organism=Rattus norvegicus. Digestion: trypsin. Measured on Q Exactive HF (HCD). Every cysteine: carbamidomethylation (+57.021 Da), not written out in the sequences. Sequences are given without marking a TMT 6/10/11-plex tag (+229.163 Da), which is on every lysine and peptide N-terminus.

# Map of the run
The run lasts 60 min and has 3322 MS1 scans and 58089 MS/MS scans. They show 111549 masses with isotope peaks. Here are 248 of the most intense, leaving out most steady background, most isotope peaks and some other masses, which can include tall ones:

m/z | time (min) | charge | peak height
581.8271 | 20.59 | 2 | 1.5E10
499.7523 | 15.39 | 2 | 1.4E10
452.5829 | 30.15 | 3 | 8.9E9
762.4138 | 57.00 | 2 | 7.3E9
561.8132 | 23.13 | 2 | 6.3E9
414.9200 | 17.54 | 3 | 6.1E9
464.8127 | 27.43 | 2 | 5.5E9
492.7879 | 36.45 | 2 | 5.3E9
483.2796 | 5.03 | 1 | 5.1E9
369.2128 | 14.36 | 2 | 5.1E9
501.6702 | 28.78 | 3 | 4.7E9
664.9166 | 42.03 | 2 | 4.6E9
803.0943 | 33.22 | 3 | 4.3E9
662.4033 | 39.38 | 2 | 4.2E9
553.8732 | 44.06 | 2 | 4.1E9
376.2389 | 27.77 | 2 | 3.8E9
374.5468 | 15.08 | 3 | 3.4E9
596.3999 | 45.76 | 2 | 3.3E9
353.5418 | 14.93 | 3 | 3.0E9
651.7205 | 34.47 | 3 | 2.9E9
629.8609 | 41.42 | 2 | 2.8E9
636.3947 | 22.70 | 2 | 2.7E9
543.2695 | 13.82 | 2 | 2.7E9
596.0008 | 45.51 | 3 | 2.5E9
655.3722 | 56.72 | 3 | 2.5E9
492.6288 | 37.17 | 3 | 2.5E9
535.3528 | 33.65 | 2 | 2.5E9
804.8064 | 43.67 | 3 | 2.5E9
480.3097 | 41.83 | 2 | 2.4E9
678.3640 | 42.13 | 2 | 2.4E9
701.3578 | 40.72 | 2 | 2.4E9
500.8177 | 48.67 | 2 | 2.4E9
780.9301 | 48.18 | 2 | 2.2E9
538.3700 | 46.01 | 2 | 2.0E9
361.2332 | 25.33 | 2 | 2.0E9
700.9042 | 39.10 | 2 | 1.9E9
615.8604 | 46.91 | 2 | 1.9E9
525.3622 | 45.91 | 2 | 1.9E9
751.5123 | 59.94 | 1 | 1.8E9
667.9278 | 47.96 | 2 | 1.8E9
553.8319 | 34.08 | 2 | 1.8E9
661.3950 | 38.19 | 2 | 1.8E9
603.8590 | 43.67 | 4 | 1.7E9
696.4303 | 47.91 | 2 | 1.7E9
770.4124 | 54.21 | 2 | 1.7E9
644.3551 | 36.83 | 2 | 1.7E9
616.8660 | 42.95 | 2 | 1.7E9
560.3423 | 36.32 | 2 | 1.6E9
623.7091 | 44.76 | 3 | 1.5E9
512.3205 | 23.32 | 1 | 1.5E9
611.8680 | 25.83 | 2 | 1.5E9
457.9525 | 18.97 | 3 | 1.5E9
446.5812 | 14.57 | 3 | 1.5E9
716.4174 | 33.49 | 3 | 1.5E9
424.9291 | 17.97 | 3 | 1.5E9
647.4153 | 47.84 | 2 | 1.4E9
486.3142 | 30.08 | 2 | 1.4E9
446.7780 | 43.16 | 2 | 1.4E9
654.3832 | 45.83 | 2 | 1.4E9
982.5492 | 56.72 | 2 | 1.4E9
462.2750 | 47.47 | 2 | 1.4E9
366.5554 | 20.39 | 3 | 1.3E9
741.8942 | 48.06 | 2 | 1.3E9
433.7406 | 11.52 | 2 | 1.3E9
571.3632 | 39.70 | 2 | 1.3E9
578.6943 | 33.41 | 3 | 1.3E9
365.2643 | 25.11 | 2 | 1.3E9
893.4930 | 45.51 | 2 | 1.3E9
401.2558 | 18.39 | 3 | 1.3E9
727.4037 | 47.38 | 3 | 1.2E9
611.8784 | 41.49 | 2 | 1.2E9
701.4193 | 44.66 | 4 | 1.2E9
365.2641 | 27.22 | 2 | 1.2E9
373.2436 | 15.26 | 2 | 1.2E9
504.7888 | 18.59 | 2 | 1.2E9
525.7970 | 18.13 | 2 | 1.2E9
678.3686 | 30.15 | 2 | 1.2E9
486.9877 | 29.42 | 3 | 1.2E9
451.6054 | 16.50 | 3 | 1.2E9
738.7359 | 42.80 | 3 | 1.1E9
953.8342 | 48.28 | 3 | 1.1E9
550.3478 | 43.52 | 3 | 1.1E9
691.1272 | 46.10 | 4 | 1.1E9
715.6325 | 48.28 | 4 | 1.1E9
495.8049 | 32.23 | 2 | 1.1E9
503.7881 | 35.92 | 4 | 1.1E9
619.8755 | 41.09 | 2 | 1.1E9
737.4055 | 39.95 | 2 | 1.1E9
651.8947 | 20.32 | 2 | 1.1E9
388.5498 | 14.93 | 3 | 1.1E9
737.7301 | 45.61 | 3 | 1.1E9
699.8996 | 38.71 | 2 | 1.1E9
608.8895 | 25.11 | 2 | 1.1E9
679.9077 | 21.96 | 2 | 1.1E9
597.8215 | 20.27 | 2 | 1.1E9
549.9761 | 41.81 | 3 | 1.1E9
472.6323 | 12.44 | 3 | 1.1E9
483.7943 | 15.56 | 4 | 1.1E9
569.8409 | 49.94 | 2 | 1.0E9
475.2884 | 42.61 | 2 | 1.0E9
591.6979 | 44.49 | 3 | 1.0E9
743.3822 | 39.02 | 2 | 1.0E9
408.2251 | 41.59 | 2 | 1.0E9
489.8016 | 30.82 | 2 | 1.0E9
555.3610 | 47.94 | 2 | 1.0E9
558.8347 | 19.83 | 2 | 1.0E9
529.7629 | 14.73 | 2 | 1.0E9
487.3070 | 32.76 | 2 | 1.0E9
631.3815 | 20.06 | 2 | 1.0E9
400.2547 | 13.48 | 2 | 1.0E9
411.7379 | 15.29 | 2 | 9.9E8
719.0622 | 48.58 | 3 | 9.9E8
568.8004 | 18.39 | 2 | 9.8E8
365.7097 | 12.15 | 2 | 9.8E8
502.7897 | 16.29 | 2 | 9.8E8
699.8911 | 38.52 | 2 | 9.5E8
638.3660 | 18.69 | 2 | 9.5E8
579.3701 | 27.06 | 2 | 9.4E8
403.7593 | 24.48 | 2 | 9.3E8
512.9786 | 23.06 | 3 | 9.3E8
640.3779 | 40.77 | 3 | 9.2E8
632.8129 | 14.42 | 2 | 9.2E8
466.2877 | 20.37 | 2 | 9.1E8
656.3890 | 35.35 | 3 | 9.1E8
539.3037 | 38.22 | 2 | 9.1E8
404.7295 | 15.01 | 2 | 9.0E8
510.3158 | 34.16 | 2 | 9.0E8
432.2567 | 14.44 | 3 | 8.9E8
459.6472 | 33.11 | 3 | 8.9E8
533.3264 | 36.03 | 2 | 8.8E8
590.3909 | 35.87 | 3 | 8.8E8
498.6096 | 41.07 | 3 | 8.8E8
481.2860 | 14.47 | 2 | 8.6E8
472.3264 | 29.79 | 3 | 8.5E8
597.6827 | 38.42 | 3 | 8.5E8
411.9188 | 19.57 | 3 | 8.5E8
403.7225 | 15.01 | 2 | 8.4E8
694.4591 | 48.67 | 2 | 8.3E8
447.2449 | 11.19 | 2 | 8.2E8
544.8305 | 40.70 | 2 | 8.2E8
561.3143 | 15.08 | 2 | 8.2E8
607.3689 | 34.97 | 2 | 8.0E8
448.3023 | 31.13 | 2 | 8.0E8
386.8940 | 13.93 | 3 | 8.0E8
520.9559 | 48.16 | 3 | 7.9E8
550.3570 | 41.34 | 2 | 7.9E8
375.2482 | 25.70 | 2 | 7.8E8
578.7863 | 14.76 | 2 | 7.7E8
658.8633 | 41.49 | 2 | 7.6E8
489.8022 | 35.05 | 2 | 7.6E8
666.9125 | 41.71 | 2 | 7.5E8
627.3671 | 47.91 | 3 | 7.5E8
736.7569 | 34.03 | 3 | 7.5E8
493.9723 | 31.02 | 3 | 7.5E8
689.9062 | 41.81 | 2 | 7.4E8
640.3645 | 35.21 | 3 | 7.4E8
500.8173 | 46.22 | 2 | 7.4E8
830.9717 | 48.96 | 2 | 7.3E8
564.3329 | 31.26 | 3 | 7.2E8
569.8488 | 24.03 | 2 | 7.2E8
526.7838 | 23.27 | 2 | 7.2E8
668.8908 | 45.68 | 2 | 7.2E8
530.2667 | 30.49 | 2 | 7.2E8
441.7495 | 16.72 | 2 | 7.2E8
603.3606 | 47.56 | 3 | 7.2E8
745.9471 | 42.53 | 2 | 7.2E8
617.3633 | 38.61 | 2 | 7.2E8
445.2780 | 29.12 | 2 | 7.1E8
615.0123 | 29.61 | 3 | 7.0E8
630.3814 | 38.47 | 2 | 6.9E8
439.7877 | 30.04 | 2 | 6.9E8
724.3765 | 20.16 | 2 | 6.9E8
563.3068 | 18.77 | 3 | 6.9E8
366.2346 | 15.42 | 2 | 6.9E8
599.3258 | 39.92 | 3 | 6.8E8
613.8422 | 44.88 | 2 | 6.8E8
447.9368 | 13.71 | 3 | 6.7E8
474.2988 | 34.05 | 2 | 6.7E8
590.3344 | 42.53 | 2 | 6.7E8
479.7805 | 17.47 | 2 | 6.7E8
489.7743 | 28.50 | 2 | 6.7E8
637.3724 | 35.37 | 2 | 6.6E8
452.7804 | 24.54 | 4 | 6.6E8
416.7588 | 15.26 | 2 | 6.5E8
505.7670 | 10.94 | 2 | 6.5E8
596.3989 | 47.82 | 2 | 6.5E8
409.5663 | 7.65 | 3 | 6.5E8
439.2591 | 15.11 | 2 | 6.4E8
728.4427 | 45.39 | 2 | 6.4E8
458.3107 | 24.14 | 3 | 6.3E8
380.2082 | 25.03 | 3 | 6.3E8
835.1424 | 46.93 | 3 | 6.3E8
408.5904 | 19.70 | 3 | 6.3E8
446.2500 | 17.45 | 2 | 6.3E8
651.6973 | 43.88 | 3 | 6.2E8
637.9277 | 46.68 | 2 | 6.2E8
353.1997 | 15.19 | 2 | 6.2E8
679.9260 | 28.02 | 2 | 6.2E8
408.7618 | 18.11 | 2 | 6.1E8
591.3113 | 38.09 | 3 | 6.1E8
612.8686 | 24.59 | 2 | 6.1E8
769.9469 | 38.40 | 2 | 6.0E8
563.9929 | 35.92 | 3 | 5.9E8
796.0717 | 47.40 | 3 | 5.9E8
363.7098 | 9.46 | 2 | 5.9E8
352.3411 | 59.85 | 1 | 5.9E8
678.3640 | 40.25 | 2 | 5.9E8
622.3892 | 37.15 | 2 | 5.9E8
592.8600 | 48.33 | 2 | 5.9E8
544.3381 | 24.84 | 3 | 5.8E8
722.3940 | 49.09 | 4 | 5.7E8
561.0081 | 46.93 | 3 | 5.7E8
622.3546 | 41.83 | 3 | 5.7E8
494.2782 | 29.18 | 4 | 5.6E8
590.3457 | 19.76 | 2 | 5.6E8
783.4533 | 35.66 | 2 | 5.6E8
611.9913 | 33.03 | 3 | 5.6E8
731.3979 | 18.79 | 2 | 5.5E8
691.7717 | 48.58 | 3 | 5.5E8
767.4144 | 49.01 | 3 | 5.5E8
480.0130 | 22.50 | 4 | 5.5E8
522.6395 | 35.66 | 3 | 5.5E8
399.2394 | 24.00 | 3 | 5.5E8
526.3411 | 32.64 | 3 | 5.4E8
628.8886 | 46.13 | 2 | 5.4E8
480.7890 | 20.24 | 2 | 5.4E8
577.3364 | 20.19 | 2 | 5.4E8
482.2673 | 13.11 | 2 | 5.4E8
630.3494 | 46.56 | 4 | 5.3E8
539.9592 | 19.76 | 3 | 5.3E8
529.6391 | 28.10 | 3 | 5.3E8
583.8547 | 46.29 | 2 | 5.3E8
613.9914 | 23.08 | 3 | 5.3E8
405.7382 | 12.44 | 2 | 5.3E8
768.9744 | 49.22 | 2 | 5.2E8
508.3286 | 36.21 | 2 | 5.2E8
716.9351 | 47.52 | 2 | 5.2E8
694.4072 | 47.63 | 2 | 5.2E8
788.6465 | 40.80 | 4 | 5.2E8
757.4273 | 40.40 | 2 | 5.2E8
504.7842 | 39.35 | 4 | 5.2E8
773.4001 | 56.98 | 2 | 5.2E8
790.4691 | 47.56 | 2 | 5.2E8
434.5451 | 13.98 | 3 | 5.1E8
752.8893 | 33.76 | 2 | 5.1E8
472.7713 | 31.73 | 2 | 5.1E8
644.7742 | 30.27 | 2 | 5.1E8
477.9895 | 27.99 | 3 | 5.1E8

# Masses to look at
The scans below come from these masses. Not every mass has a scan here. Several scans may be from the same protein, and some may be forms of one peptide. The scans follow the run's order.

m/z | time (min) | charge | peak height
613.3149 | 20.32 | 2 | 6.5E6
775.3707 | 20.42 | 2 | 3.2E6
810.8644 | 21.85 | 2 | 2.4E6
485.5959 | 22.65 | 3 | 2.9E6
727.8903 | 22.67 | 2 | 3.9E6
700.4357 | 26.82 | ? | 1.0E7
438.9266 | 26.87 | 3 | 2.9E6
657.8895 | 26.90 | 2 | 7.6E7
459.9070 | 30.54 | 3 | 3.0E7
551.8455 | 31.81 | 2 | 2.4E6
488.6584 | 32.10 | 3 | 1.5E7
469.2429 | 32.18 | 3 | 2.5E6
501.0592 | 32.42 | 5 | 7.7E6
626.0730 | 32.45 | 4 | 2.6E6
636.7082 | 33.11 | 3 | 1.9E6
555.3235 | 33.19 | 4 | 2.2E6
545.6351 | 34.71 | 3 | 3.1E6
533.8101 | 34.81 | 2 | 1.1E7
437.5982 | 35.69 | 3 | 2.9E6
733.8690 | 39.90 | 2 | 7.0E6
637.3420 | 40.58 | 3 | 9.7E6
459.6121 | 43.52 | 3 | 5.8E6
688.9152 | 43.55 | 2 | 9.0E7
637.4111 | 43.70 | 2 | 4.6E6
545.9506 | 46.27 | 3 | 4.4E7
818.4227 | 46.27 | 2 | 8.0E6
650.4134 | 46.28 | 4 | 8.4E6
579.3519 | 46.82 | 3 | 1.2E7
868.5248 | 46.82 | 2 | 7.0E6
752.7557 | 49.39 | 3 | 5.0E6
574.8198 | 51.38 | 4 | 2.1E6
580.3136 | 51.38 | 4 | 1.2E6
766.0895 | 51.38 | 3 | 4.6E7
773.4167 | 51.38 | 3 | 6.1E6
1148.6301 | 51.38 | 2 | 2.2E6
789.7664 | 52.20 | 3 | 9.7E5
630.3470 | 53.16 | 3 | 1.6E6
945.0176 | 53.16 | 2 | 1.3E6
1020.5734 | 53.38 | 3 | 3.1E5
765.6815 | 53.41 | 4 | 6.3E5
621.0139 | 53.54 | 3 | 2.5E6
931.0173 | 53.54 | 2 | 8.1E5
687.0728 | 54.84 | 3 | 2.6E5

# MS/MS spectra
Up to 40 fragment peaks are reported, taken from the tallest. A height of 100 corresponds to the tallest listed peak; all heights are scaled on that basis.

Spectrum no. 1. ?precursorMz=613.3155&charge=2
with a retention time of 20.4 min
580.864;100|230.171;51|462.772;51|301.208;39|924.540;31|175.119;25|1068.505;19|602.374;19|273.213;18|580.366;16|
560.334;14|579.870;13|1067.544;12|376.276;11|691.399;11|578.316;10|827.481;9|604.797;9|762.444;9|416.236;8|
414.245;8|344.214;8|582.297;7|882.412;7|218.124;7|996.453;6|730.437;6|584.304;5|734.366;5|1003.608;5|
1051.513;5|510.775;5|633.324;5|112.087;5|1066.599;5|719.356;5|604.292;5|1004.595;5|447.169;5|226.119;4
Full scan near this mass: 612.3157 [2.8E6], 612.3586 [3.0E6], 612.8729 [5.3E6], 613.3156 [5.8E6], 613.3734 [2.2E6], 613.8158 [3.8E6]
Interpretation: NYAIACER (confidence 99%)
Marked peaks: 175.119 y1 +R, 719.356 y6, 882.412 y7 +Y, 344.214 b1 +N, 578.316 b3 +YA, 691.399 b4 +I, 762.444 b5 +A, 1051.513 b7 +CE, 447.169 y3-17, 604.797 prec-17^2+, 112.087 Imm-R-17, 230.171 cleaved tag

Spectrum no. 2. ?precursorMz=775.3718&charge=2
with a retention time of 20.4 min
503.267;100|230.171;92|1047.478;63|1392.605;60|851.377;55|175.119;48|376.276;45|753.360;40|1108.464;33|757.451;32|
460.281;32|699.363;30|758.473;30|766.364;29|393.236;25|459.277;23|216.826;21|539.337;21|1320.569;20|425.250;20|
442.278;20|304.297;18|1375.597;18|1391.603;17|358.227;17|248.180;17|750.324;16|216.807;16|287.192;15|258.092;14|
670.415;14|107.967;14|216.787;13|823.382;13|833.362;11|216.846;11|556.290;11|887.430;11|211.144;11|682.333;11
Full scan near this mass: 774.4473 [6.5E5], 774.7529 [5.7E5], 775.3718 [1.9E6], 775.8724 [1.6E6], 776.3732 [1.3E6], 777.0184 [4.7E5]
Interpretation: GTDCSTPCPLGR (confidence 99%)
Marked peaks: 175.119 y1 +R, 442.278 y4 +PLG, 699.363 y6 +PC, 887.430 y8 +ST, 1047.478 y9 +C, 287.192 b1 +G, 503.267 b3 +TD, 750.324 b5 +CS, 851.377 b6 +T, 1108.464 b8 +PC, 425.250 y4-17, 682.333 y6-17, 833.362 b6-18, 823.382 a6, 766.364 prec-18^2+, 211.144 int. PL, 258.092 int. PC, 230.171 cleaved tag

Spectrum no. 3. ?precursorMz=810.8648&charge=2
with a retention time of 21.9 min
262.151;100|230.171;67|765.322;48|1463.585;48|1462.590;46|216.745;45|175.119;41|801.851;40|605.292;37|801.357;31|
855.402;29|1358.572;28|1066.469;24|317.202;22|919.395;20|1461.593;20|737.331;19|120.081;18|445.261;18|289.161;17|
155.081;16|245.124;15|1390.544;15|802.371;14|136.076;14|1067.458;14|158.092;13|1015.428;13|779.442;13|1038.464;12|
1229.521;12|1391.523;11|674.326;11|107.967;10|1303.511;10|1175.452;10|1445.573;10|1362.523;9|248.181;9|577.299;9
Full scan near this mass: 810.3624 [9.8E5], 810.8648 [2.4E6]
Interpretation: SQCCPGFYESR picked at isotope +1 (confidence 99%)
Marked peaks: 175.119 y1 +R, 262.151 y2 +S, 855.402 y7, 1015.428 y8 +C, 1175.452 y9 +C, 1303.511 y10 +Q, 317.202 b1 +S, 445.261 b2 +Q, 605.292 b3 +C, 765.322 b4 +C, 919.395 b6 +PG, 1066.469 b7 +F, 1229.521 b8 +Y, 1358.572 b9 +E, 158.092 y1-17, 245.124 y2-17, 577.299 a3, 737.331 a4, 1038.464 a7, 801.357 prec-18^2+, 801.851 prec-17^2+, 155.081 int. PG, 120.081 Imm-F, 136.076 Imm-Y, 230.171 cleaved tag

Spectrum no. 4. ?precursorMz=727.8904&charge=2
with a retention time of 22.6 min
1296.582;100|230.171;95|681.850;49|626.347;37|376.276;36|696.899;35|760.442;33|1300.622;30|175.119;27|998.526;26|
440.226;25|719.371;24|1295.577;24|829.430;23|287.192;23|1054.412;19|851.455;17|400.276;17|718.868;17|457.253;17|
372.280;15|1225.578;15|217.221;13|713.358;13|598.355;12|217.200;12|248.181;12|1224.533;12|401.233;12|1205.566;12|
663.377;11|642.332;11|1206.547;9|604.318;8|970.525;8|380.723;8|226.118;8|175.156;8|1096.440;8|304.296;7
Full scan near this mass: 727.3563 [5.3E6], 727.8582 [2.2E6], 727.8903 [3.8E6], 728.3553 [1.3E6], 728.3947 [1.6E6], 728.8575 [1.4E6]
Interpretation: GGGPQPQFPGQR (confidence 99%)
Marked peaks: 175.119 y1 +R, 457.253 y4 +PGQ, 604.318 y5 +F, 829.430 y7 +PQ, 287.192 b1 +G, 401.233 b3 +GG, 626.347 b5 +PQ, 851.455 b7 +PQ, 998.526 b8 +F, 440.226 y4-17, 598.355 a5, 970.525 a8, 719.371 prec-17^2+, 230.171 cleaved tag

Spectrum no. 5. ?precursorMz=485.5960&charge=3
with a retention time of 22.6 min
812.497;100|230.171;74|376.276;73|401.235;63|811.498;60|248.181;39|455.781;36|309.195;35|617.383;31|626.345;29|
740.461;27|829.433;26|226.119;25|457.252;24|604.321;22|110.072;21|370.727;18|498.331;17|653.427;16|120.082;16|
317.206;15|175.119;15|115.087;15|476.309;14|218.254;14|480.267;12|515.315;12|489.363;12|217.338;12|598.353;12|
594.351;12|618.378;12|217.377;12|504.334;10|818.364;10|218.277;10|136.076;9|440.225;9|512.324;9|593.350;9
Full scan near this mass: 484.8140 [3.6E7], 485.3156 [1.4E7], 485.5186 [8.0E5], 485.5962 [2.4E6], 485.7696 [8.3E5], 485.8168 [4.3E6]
Same neutral mass as scan 4, in a different charge state and at about the same time. Recurring here: that scan's b3, b5, y1, y4, y5 and y7.
Interpretation: GGGPQPQFPGQR (confidence 90%)
Marked peaks: 175.119 y1 +R, 457.252 y4 +PGQ, 604.321 y5 +F, 829.433 y7 +PQ, 401.235 b3 +GGG, 626.345 b5 +PQ, 440.225 y4-17, 598.353 a5, 120.082 Imm-F, 230.171 cleaved tag

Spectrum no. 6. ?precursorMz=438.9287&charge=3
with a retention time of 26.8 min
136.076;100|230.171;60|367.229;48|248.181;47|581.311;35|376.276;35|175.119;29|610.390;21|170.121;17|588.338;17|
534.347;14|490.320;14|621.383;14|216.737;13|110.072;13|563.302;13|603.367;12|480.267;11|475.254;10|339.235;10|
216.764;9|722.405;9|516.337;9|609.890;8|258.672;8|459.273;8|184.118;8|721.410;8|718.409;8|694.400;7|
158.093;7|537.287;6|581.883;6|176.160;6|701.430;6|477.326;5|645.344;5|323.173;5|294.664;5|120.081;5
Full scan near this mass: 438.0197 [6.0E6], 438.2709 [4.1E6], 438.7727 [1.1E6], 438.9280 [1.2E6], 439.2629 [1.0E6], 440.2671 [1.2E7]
Interpretation: SYTLSGTK (confidence 99%)
Marked peaks: 376.276 y1 +K, 477.326 y2 +T, 534.347 y3 +G, 621.383 y4 +S, 480.267 b2 +SY, 581.311 b3 +T, 694.400 b4 +L, 516.337 y3-18, 258.672 y3-18^2+, 603.367 y4-18, 563.302 b3-18, 136.076 Imm-Y, 230.171 cleaved tag

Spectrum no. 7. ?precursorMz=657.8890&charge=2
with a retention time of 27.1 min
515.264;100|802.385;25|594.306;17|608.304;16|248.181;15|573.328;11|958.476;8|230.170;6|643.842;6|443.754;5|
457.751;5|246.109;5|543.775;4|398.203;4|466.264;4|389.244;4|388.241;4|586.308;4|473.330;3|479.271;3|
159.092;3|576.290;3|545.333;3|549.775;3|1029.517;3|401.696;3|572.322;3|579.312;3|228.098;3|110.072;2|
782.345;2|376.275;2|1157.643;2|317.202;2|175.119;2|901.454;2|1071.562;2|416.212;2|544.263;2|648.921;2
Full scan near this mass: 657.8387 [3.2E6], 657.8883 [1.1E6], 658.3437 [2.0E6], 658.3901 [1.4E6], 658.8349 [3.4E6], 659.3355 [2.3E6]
Interpretation: SYTLSGTK (confidence 55%)
Marked peaks: 376.275 y1 +K, 317.202 b1 +S, 230.170 cleaved tag

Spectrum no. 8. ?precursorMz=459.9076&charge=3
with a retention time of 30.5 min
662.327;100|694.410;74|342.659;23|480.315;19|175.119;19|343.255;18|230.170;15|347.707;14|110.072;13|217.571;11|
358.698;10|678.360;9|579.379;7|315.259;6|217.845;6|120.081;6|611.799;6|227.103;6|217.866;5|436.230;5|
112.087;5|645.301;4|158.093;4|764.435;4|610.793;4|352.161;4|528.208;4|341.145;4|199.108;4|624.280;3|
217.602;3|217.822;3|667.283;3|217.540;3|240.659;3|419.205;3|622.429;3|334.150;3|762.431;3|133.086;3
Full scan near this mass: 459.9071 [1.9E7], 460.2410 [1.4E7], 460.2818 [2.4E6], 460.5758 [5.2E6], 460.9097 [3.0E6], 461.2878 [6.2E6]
Interpretation: none found

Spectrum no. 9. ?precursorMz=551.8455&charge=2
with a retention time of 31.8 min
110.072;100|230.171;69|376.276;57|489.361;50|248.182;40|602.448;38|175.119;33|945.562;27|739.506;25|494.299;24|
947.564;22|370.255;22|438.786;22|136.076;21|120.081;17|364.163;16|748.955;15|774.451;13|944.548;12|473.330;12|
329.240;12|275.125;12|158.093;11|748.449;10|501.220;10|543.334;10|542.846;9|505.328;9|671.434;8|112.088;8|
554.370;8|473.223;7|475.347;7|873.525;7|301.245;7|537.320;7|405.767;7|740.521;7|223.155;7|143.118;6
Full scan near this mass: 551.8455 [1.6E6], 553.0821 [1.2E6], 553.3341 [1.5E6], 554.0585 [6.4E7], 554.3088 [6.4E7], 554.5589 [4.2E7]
Interpretation: VLQTLGSR (confidence 90%)
Marked peaks: 175.119 y1 +R, 774.451 y7, 329.240 b1 +V, 671.434 b4 +LQT, 158.093 y1-17, 301.245 a1, 542.846 prec-18^2+, 543.334 prec-17^2+, 112.088 Imm-R-17, 230.171 cleaved tag

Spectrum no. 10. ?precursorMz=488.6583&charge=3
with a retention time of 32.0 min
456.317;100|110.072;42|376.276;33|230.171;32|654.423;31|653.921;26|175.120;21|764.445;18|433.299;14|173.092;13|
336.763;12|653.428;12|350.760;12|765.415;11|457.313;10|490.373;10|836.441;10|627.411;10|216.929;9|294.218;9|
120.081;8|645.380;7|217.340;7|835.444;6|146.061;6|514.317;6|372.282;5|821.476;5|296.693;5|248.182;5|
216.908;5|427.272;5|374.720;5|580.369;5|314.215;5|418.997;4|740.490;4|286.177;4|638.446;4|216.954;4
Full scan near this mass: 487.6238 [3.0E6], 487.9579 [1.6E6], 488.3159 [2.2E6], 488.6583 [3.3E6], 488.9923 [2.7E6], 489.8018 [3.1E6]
Interpretation: KLPSGFK (confidence 98%)
Marked peaks: 376.276 y1 +K, 580.369 y3 +GF, 764.445 y5 +PS, 294.218 b1^2+ +K, 350.760 b2^2+ +L, 120.081 Imm-F, 230.171 cleaved tag

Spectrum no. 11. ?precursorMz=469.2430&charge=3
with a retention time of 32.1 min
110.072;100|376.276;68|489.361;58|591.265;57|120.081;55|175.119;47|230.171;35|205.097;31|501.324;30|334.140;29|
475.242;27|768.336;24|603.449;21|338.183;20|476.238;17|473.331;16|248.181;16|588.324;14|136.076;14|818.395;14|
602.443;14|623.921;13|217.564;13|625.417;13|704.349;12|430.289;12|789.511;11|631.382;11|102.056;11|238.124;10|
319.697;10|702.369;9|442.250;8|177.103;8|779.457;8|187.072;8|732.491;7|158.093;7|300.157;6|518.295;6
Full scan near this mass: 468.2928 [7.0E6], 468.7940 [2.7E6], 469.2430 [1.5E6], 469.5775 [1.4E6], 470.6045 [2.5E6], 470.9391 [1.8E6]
Interpretation: MDDLNLHYR (confidence 99%)
Marked peaks: 175.119 y1 +R, 338.183 y2 +Y, 475.242 y3 +H, 238.124 y3^2+, 588.324 y4 +L, 702.369 y5 +N, 476.238 b2 +MD, 591.265 b3 +D, 704.349 b4 +L, 818.395 b5 +N, 158.093 y1-17, 110.072 Imm-H, 136.076 Imm-Y, 230.171 cleaved tag

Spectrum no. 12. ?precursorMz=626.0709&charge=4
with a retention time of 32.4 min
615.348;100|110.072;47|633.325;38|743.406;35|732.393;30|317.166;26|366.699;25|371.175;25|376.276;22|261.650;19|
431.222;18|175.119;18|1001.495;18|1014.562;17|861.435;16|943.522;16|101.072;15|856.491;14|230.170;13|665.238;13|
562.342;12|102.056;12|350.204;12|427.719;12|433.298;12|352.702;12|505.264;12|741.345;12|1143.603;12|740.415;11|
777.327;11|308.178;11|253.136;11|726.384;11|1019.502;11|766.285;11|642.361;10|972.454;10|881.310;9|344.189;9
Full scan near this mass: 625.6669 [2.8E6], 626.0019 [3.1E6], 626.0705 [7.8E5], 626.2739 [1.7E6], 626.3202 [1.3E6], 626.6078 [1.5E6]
Interpretation: YTYDEAIHSVAWHHEGK (confidence 90%)
Marked peaks: 376.276 y1 +K, 433.298 y2 +G, 562.342 y3 +E, 350.204 y4^2+ +H, 972.454 b6, 102.056 Imm-E, 110.072 Imm-H, 230.170 cleaved tag
Further peaks fit a co-eluting peptide: M(ox)QQVEASLQPETLR/3 at m/z 625.67, with 175.119 y1, 505.264 b2, 615.348 y5, 633.325 b3, 732.393 b4, 743.406 y6, 856.491 y7, 861.435 b5, 943.522 y8, 1014.562 y9, 1019.502 b7, 1143.603 y10

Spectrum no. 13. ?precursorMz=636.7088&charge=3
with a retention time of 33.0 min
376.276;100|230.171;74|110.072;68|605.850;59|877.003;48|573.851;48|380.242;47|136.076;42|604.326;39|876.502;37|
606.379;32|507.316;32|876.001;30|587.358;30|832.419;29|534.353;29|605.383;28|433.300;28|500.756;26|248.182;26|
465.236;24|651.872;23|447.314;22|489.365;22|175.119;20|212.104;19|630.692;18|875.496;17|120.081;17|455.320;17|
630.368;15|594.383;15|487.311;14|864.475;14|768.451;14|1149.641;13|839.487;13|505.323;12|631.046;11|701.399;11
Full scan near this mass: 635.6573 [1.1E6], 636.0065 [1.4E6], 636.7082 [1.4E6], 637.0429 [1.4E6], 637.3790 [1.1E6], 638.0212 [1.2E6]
Interpretation: KGDLTAEEVMK (confidence 99%)
Marked peaks: 376.276 y1 +K, 507.316 y2 +M, 606.379 y3 +V, 864.475 y5 +EE, 1149.641 y8 +LTA, 380.242 b3^2+ +KGD, 487.311 b5^2+ +LT, 587.358 b7^2+ +AE, 651.872 b8^2+ +E, 701.399 b9^2+ +V, 630.692 prec-18^3+, 230.171 cleaved tag

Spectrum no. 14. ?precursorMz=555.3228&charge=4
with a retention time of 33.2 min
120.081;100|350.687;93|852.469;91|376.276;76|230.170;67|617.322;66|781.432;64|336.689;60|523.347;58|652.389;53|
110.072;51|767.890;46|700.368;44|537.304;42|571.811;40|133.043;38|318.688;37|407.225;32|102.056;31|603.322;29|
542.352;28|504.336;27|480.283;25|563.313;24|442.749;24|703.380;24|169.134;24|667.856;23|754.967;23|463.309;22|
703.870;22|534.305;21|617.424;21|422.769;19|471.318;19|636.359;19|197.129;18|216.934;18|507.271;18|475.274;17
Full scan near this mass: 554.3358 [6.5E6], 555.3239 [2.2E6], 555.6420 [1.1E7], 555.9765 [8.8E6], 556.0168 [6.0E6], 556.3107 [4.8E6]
Interpretation: unknown

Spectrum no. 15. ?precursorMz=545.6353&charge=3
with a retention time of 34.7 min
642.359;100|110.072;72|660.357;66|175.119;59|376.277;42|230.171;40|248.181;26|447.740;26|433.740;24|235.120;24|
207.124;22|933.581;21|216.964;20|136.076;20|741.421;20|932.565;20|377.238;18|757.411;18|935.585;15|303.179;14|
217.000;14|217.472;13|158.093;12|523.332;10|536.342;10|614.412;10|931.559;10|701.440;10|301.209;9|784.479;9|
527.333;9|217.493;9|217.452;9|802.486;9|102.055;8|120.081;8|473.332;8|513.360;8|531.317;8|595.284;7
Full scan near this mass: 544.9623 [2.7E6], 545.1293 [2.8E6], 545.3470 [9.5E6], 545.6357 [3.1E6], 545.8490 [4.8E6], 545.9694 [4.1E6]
Interpretation: FPGEPHVPLEQR (confidence 99%)
Marked peaks: 175.119 y1 +R, 303.179 y2 +Q, 642.359 y5 +PLE, 741.421 y6 +V, 377.238 b1 +F, 531.317 b3 +PG, 660.357 b4 +E, 757.411 b5 +P, 447.740 b6^2+ +H, 158.093 y1-17, 207.124 int. PH-28, 235.120 int. PH, 102.055 Imm-E, 110.072 Imm-H, 120.081 Imm-F, 230.171 cleaved tag

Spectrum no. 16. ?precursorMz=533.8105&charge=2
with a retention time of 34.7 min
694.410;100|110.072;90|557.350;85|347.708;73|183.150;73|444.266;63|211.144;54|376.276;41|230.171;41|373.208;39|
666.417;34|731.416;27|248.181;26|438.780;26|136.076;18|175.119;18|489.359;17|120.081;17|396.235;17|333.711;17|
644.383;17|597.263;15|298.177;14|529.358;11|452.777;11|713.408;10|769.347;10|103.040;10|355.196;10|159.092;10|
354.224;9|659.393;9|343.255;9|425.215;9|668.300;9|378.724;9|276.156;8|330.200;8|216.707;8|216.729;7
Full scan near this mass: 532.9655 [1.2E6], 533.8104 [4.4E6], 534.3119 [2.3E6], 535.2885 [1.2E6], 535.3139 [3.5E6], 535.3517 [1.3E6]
Interpretation: VDLHPLSG (confidence 95%)
Marked peaks: 276.156 y3 +LSG, 373.208 y4 +P, 444.266 b2 +VD, 557.350 b3 +L, 694.410 b4 +H, 347.708 b4^2+, 396.235 b5^2+ +P, 452.777 b6^2+ +L, 355.196 y4-18, 529.358 a3, 666.417 a4, 183.150 int. PL-28, 211.144 int. PL, 298.177 int. PLS, 110.072 Imm-H, 230.171 cleaved tag

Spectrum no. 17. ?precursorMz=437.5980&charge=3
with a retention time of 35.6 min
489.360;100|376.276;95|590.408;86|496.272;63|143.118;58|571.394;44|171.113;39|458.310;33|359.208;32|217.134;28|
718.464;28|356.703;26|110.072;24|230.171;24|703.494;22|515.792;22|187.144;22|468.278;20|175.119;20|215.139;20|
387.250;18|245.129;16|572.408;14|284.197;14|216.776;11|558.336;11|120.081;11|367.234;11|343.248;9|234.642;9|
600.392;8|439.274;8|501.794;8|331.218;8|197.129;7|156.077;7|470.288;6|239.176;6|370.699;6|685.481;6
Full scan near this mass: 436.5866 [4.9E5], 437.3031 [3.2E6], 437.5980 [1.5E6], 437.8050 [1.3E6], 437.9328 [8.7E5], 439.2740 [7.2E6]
Interpretation: EHPFIVALR (confidence 99%)
Marked peaks: 175.119 y1 +R, 458.310 y4 +VAL, 571.394 y5 +I, 718.464 y6 +F, 496.272 b2 +EH, 370.699 b4^2+ +PF, 331.218 a1, 468.278 a2, 284.197 int. IVA, 110.072 Imm-H, 120.081 Imm-F, 230.171 cleaved tag

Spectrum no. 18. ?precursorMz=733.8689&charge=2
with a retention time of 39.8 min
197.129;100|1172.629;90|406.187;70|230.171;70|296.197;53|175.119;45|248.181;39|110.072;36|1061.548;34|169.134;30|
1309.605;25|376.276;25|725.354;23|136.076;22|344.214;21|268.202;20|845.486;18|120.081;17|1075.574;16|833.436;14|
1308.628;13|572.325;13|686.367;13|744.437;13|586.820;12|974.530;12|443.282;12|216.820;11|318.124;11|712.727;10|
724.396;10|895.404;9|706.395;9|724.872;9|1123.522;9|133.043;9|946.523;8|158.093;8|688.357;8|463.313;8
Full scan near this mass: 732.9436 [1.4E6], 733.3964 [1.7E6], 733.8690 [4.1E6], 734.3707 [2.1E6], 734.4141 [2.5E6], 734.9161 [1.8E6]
Interpretation: NVENFLDACR (confidence 99%)
Marked peaks: 175.119 y1 +R, 406.187 y3 +AC, 895.404 y7, 1123.522 y9 +VE, 344.214 b1 +N, 443.282 b2 +V, 572.325 b3 +E, 686.367 b4 +N, 833.436 b5 +F, 946.523 b6 +L, 1061.548 b7 +D, 158.093 y1-17, 318.124 y2-17, 725.354 prec-17^2+, 120.081 Imm-F, 133.043 Imm-C(cam), 230.171 cleaved tag

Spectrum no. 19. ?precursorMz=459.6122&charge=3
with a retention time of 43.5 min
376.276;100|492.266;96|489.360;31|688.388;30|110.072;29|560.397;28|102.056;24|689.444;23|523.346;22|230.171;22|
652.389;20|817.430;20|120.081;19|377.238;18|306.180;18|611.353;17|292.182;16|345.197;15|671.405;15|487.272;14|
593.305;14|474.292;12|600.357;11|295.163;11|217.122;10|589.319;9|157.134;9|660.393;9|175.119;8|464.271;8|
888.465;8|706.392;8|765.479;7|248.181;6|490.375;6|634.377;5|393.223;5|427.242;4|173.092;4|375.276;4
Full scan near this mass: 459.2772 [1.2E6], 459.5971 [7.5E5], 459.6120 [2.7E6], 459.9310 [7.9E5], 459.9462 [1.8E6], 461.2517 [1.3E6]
Interpretation: DFPVEAIK (confidence 99%)
Marked peaks: 376.276 y1 +K, 489.360 y2 +I, 560.397 y3 +A, 689.444 y4 +E, 345.197 b1 +D, 492.266 b2 +F, 589.319 b3 +P, 688.388 b4 +V, 817.430 b5 +E, 888.465 b6 +A, 464.271 a2, 660.393 a4, 102.056 Imm-E, 120.081 Imm-F, 230.171 cleaved tag
Further peaks fit a co-eluting peptide: EQLAIAEFAR/3 at m/z 459.60, with 175.119 y1, 393.223 y3, 487.272 b2, 593.305 y5, 600.357 b3, 706.392 y6

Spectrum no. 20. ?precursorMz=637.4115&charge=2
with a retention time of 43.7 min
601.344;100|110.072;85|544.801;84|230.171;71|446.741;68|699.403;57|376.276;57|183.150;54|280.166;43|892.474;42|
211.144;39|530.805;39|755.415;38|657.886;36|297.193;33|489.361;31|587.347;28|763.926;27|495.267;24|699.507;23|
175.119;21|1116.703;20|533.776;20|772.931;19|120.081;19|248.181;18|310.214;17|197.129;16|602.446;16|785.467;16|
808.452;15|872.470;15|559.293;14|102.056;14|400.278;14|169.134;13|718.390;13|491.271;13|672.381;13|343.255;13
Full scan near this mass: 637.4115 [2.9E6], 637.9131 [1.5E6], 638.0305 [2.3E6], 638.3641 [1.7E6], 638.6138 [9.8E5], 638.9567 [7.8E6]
Interpretation: LVDDILK (confidence 45%) / AEELLLK (confidence 5%) / EAELLLK (confidence 5%)
Marked peaks, taking the likeliest candidate: 376.276 y1 +K, 489.361 y2 +L, 602.446 y3 +I, 343.255 b1 +L, 672.381 b4 +VDD, 785.467 b5 +I, 230.171 cleaved tag

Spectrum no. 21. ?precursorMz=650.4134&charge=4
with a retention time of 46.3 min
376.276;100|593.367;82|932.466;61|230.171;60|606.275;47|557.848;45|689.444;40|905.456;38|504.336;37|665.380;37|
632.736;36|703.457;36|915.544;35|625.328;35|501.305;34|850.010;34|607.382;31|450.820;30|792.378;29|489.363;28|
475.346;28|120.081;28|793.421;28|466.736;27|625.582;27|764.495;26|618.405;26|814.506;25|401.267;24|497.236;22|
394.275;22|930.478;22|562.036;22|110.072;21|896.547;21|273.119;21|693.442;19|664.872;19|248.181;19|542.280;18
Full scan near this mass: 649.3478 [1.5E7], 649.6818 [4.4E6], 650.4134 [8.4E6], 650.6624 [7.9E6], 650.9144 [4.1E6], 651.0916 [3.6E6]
Interpretation: KLSLPTDLKPDLDVK (confidence 99%)
Marked peaks: 376.276 y1 +K, 475.346 y2 +V, 703.457 y4 +LD, 915.544 y6 +PD, 693.442 y8^2+ +LK, 850.010 y11^2+ +PTD, 394.275 b3^2+ +KLS, 450.820 b4^2+ +L, 607.382 b7^2+ +PTD, 562.036 b9^3+ +LK, 632.736 b11^3+ +PD, 230.171 cleaved tag

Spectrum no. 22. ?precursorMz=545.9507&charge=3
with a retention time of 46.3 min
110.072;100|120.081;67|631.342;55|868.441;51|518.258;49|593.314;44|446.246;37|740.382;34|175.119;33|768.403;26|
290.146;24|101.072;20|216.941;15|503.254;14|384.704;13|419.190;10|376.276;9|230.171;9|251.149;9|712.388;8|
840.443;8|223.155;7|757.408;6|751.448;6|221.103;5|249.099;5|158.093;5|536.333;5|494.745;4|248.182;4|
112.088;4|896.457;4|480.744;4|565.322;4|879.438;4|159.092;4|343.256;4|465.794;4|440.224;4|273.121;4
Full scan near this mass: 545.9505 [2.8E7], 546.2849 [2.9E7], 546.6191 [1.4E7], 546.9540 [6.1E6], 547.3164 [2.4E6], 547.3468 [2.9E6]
Interpretation: TDFFQHLVEDR (confidence 99%)
Marked peaks: 175.119 y1 +R, 290.146 y2 +D, 419.190 y3 +E, 518.258 y4 +V, 631.342 y5 +L, 768.403 y6 +H, 384.704 y6^2+, 896.457 y7 +Q, 446.246 b2 +TD, 593.314 b3 +F, 740.382 b4 +F, 868.441 b5 +Q, 503.254 b6^2+ +H, 158.093 y1-17, 273.121 y2-17, 879.438 y7-17, 440.224 y7-17^2+, 494.745 b6-17^2+, 565.322 a3, 712.388 a4, 840.443 a5, 223.155 int. HL-28, 251.149 int. HL, 101.072 Imm-Q, 110.072 Imm-H, 112.088 Imm-R-17, 120.081 Imm-F, 230.171 cleaved tag

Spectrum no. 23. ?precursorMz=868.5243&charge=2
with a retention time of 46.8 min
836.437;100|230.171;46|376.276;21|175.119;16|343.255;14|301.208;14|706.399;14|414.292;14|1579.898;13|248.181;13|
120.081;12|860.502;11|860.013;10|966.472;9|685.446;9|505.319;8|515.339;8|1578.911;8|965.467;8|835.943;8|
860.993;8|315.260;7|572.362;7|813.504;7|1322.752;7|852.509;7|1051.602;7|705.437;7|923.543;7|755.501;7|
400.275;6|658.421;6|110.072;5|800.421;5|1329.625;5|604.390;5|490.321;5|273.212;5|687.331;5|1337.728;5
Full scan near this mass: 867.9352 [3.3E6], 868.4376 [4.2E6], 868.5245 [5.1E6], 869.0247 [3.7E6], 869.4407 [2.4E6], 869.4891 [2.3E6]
Interpretation: AITGIQAFTVEK (confidence 99%)
Marked peaks: 376.276 y1 +K, 505.319 y2 +E, 604.390 y3 +V, 705.437 y4 +T, 852.509 y5 +F, 923.543 y6 +A, 1051.602 y7 +Q, 1322.752 y10 +TGI, 301.208 b1 +A, 414.292 b2 +I, 515.339 b3 +T, 572.362 b4 +G, 685.446 b5 +I, 813.504 b6 +Q, 273.212 a1, 860.013 prec-17^2+, 120.081 Imm-F, 230.171 cleaved tag

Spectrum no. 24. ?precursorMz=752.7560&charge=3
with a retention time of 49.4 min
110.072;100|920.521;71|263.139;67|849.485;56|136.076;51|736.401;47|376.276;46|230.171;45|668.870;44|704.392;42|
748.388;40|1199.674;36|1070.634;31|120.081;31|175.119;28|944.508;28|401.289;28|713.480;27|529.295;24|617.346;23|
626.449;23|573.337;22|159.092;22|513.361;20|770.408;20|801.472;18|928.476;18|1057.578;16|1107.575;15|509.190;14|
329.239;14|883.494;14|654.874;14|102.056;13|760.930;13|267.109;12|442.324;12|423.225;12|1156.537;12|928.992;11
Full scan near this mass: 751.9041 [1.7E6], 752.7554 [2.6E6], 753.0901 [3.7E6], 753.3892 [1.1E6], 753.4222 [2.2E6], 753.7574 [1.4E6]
Interpretation: VLALSLEDEHALYGDIIR (confidence 99%)
Marked peaks: 175.119 y1 +R, 401.289 y3 +II, 573.337 y5 +GD, 736.401 y6 +Y, 849.485 y7 +L, 920.521 y8 +A, 1057.578 y9 +H, 529.295 y9^2+, 329.239 b1 +V, 442.324 b2 +L, 513.361 b3 +A, 626.449 b4 +L, 713.480 b5 +S, 1070.634 b8 +LED, 1199.674 b9 +E, 668.870 b10^2+ +H, 704.392 b11^2+ +A, 760.930 b12^2+ +L, 267.109 int. EH, 102.056 Imm-E, 110.072 Imm-H, 136.076 Imm-Y, 230.171 cleaved tag

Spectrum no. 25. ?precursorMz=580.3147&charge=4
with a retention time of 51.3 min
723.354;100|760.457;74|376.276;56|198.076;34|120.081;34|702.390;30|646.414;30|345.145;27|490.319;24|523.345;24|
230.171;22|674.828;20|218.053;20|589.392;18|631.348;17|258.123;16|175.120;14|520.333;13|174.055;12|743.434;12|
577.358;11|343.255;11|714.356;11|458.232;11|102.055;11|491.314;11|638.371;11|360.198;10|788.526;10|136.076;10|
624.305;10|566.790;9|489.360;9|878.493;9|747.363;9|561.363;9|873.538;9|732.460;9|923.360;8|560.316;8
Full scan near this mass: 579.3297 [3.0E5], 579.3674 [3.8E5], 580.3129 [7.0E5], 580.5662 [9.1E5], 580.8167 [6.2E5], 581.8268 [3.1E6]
Interpretation: LFVGNLPTDITEEDFK + a sodium ion in place of a proton (+21.982 Da) (site open) (confidence 90%)
Marked peaks: 376.276 y1 +K, 523.345 y2 +F, 638.371 y3 +D, 566.790 y7^2+, 624.305 y8^2+ +D, 674.828 y9^2+ +T, 723.354 y10^2+ +P, 343.255 b1 +L, 490.319 b2 +F, 589.392 b3 +V, 646.414 b4 +G, 760.457 b5 +N, 873.538 b6 +L, 743.434 b5-17, 732.460 a5, 102.055 Imm-E, 120.081 Imm-F, 230.171 cleaved tag

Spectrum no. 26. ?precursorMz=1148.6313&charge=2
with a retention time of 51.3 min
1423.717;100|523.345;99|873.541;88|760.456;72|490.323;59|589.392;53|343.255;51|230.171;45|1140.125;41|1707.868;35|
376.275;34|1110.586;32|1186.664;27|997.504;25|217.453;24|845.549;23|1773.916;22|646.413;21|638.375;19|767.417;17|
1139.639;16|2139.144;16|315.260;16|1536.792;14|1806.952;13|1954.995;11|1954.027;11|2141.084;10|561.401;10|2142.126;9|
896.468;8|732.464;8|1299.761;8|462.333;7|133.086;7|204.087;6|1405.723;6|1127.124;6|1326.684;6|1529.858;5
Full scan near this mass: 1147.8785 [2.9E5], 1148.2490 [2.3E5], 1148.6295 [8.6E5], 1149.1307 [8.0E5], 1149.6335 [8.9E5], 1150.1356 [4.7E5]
Against scan 25, this peptide measures about 21.98 Da lighter. The peaks in common include scan 25's b2, b3, b4, b5, b6, y1, y2 and y3.
Interpretation: LFVGNLPTDITEEDFK (confidence 99%)
Marked peaks: 376.275 y1 +K, 523.345 y2 +F, 638.375 y3 +D, 767.417 y4 +E, 896.468 y5 +E, 997.504 y6 +T, 1110.586 y7 +I, 1326.684 y9 +TD, 1423.717 y10 +P, 1536.792 y11 +L, 1707.868 y13 +GN, 1806.952 y14 +V, 1954.027 y15 +F, 343.255 b1 +L, 490.323 b2 +F, 589.392 b3 +V, 646.413 b4 +G, 760.456 b5 +N, 873.541 b6 +L, 1186.664 b9 +PTD, 1299.761 b10 +I, 1529.858 b12 +TE, 1773.916 b14 +ED, 1405.723 y10-18, 315.260 a1, 462.333 a2, 561.401 a3, 732.464 a5, 845.549 a6, 1139.639 prec-18^2+, 1140.125 prec-17^2+, 230.171 cleaved tag

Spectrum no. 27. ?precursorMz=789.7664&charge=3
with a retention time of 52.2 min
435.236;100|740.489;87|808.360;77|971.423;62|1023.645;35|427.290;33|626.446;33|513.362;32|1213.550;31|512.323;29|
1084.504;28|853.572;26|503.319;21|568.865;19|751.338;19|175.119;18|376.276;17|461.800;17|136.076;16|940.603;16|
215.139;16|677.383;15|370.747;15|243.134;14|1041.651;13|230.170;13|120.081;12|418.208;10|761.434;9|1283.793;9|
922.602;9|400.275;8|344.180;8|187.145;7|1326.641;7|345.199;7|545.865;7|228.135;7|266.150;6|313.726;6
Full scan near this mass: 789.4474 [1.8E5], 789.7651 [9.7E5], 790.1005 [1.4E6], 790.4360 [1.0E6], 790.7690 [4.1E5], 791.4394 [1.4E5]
Interpretation: AVLLNLSTIELYGSNDPYR (confidence 99%)
Marked peaks: 175.119 y1 +R, 435.236 y3 +PY, 751.338 y6 +SND, 808.360 y7 +G, 971.423 y8 +Y, 1084.504 y9 +L, 1213.550 y10 +E, 1326.641 y11 +I, 400.275 b2 +AV, 513.362 b3 +L, 626.446 b4 +L, 740.489 b5 +N, 853.572 b6 +L, 940.603 b7 +S, 1041.651 b8 +T, 418.208 y3-17, 922.602 b7-18, 1023.645 b8-18, 187.145 int. TI-28, 215.139 int. TI, 228.135 int. LN, 243.134 int. IE, 344.180 int. TIE, 136.076 Imm-Y, 230.170 cleaved tag

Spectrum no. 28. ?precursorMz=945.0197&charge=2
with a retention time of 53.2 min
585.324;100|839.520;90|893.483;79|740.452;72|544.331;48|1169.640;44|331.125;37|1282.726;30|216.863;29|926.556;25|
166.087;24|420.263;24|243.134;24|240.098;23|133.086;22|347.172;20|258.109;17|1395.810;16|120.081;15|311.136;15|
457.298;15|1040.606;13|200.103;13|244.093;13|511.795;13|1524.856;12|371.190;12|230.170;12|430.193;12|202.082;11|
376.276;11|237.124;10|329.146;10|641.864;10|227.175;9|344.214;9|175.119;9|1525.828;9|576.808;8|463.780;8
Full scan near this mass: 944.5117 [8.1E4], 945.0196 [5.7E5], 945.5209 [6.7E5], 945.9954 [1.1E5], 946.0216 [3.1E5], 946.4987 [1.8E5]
Interpretation: NLSPVVSNELLEQAF (confidence 99%)
Marked peaks: 166.087 y1 +F, 237.124 y2 +A, 344.214 b1 +N, 457.298 b2 +L, 544.331 b3 +S, 740.452 b5 +PV, 839.520 b6 +V, 926.556 b7 +S, 1040.606 b8 +N, 1169.640 b9 +E, 1282.726 b10 +L, 1395.810 b11 +L, 1524.856 b12 +E, 347.172 y3-18, 200.103 int. QA, 202.082 int. SN, 227.175 int. LL, 240.098 int. EQ-18, 243.134 int. EL, 244.093 int. NE, 258.109 int. EQ, 311.136 int. EQA-18, 329.146 int. EQA, 331.125 int. SNE, 430.193 int. VSNE, 120.081 Imm-F, 230.170 cleaved tag

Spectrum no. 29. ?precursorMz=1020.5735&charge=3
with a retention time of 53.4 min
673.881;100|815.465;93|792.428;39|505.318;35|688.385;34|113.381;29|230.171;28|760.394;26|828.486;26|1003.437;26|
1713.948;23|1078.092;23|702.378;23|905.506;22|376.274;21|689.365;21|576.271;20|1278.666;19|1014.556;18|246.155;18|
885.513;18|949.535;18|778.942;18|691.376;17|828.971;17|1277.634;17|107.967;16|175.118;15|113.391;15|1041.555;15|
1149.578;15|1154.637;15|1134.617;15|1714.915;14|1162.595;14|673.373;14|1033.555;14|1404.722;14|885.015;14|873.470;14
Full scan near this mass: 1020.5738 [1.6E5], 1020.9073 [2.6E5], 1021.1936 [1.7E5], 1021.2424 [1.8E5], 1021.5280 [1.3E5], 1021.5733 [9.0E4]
Interpretation: PVFDWKDPLVLEEQLTADEK (confidence 99%)
Marked peaks: 376.274 y1 +K, 505.318 y2 +E, 691.376 y4 +AD, 792.428 y5 +T, 905.506 y6 +L, 1033.555 y7 +Q, 1162.595 y8 +E, 1404.722 y10 +LE, 1713.948 y13 +PLV, 688.385 b4, 673.881 b7^2+ +WKD, 778.942 b9^2+ +PL, 828.486 b10^2+ +V, 885.015 b11^2+ +L, 949.535 b12^2+ +E, 1078.092 b14^2+ +EQ, 1134.617 b15^2+ +L, 673.373 y4-18, 1014.556 prec-18^3+, 230.171 cleaved tag, 885.513 b11^2+ isotope

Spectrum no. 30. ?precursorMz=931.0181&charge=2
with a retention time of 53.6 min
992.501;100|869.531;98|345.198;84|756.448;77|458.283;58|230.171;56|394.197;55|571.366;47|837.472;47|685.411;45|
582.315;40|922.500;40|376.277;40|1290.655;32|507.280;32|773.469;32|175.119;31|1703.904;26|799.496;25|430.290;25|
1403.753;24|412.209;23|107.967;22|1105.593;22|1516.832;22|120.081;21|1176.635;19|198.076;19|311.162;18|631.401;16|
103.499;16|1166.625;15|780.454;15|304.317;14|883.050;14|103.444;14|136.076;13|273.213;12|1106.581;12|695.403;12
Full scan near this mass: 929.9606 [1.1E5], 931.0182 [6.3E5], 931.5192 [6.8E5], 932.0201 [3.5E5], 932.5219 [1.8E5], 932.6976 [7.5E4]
Interpretation: DLLNALPNMFINTR (confidence 99%)
Marked peaks: 175.119 y1 +R, 992.501 y8, 1105.593 y9 +L, 1290.655 y11 +NA, 1403.753 y12 +L, 1516.832 y13 +L, 345.198 b1 +D, 458.283 b2 +L, 571.366 b3 +L, 685.411 b4 +N, 756.448 b5 +A, 869.531 b6 +L, 430.290 a2, 922.500 prec-17^2+, 120.081 Imm-F, 230.171 cleaved tag

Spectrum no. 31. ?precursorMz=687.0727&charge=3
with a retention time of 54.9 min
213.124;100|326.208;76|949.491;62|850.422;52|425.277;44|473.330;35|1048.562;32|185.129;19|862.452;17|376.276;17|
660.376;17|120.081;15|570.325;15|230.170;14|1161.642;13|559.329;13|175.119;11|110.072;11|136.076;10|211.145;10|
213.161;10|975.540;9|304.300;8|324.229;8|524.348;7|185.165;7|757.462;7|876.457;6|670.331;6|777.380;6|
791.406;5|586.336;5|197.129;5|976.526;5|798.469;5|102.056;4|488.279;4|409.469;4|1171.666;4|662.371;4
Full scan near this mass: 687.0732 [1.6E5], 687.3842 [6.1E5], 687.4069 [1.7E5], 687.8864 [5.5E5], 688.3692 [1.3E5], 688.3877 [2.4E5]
Interpretation: AVFDEAILTIFHPK (confidence 99%)
Marked peaks: 376.276 y1 +K, 473.330 y2 +P, 757.462 y4 +FH, 662.371 b4, 791.406 b5 +E, 862.452 b6 +A, 975.540 b7 +I, 1171.666 b9-18, 102.056 Imm-E, 110.072 Imm-H, 120.081 Imm-F, 230.170 cleaved tag

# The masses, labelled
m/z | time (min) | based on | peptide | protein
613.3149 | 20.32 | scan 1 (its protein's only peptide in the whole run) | NYAIACER | Tmem260 (rests on one peptide)
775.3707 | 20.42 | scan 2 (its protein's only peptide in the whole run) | GTDCSTPCPLGR | Megf10 (rests on one peptide)
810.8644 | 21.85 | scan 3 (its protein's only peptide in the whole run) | SQCCPGFYESR picked at isotope +1 | Megf10 (rests on one peptide)
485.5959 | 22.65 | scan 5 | GGGPQPQFPGQR | Dido1
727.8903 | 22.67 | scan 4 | GGGPQPQFPGQR | Dido1
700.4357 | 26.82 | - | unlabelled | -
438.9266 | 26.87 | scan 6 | SYTLSGTK | Gcdh
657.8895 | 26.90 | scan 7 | SYTLSGTK (uncertain) | Gcdh, if the peptide is right
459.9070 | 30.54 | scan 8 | unlabelled | -
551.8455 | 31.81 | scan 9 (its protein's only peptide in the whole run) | VLQTLGSR | Tti1 (rests on one peptide)
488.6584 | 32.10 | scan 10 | KLPSGFK | Dido1
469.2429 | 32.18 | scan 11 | MDDLNLHYR | Spryd3
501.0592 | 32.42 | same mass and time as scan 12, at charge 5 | YTYDEAIHSVAWHHEGK | Stxbp5
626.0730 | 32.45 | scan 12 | YTYDEAIHSVAWHHEGK | Stxbp5
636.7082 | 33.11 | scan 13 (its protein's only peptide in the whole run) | KGDLTAEEVMK | Uncharacterized protein KIAA1143 homolog (Q5RKH3) (rests on one peptide)
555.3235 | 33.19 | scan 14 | unlabelled | -
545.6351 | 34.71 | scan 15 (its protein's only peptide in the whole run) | FPGEPHVPLEQR | Nt5c (rests on one peptide)
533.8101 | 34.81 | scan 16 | VDLHPLSG | Spryd3
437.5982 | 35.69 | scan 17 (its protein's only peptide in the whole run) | EHPFIVALR | Ddx59 (rests on one peptide)
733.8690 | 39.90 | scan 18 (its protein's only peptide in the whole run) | NVENFLDACR | Lrch3 (rests on one peptide)
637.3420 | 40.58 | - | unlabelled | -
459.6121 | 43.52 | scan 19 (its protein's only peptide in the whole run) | DFPVEAIK | Pnn (rests on one peptide)
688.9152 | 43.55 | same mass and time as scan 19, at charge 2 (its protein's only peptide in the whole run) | DFPVEAIK | Pnn (rests on one peptide)
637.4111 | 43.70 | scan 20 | LVDDILK (only a guess) | -
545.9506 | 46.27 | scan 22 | TDFFQHLVEDR | Sec24b
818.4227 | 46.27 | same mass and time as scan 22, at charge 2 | TDFFQHLVEDR | Sec24b
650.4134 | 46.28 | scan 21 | KLSLPTDLKPDLDVK | Stxbp5
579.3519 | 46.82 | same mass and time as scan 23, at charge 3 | AITGIQAFTVEK | Gcdh
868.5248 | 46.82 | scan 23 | AITGIQAFTVEK | Gcdh
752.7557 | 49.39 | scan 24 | VLALSLEDEHALYGDIIR | B3galnt1
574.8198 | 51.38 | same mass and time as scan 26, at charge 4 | LFVGNLPTDITEEDFK | Pspc1
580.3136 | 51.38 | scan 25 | LFVGNLPTDITEEDFK + a sodium ion in place of a proton (+21.982 Da) (site open) | Pspc1
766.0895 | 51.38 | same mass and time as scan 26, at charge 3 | LFVGNLPTDITEEDFK | Pspc1
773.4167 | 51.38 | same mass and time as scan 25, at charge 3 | LFVGNLPTDITEEDFK, carrying a sodium ion in place of a proton (+21.982 Da) at an undetermined site | Pspc1
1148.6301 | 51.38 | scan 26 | LFVGNLPTDITEEDFK | Pspc1
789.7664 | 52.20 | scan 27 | AVLLNLSTIELYGSNDPYR | Stxbp5
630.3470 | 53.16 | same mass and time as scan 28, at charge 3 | NLSPVVSNELLEQAF | Pspc1
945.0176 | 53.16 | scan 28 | NLSPVVSNELLEQAF | Pspc1
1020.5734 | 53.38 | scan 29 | PVFDWKDPLVLEEQLTADEK | Gcdh
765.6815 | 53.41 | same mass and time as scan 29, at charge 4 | PVFDWKDPLVLEEQLTADEK | Gcdh
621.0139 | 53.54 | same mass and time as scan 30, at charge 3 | DLLNALPNMFINTR | Sec24b
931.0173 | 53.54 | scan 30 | DLLNALPNMFINTR | Sec24b
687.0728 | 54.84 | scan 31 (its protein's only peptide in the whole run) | AVFDEAILTIFHPK | Rhoj (rests on one peptide)

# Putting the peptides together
- Scans 2 and 3: 2 peptides of Multiple epidermal growth factor-like domains protein 10 (Megf10, F1MAP4). These scans cover residues 92-102 and 436-447 of its 1145 residues.
- Scans 4, 5 and 10: 2 peptides of Death-inducer obliterator 1 (Dido1, A0A8I5ZXE0). These scans cover residues 588-594 and 1758-1769 of its 2258 residues.
- Scans 6, 23 and 29: 3 peptides of Glutaryl-CoA dehydrogenase, mitochondrial (Gcdh, A6IY64). These scans cover residues 55-74, 212-219 and 436-447 of its 447 residues. Scan 7 may belong here too.
- Scans 11 and 16: 2 peptides of SPRY domain containing 3 (Spryd3, F1M7P8). These scans cover residues 15-23 and 435-442 of its 442 residues.
- Scans 12, 21 and 27: 3 peptides of Syntaxin-binding protein 5 (Stxbp5, Q9WU70). These scans cover residues 235-251, 662-680 and 758-772 of its 1152 residues.
- Scans 22 and 30: 2 peptides of SEC24 homolog B, COPII coat complex component (Sec24b, A0ABK0LR69). These scans cover residues 787-800 and 1254-1264 of its 1284 residues.
- Scans 25, 26 and 28: 2 peptides of Paraspeckle component 1 (Pspc1, Q4KLH4). These scans cover residues 83-98 and 161-175 of its 522 residues.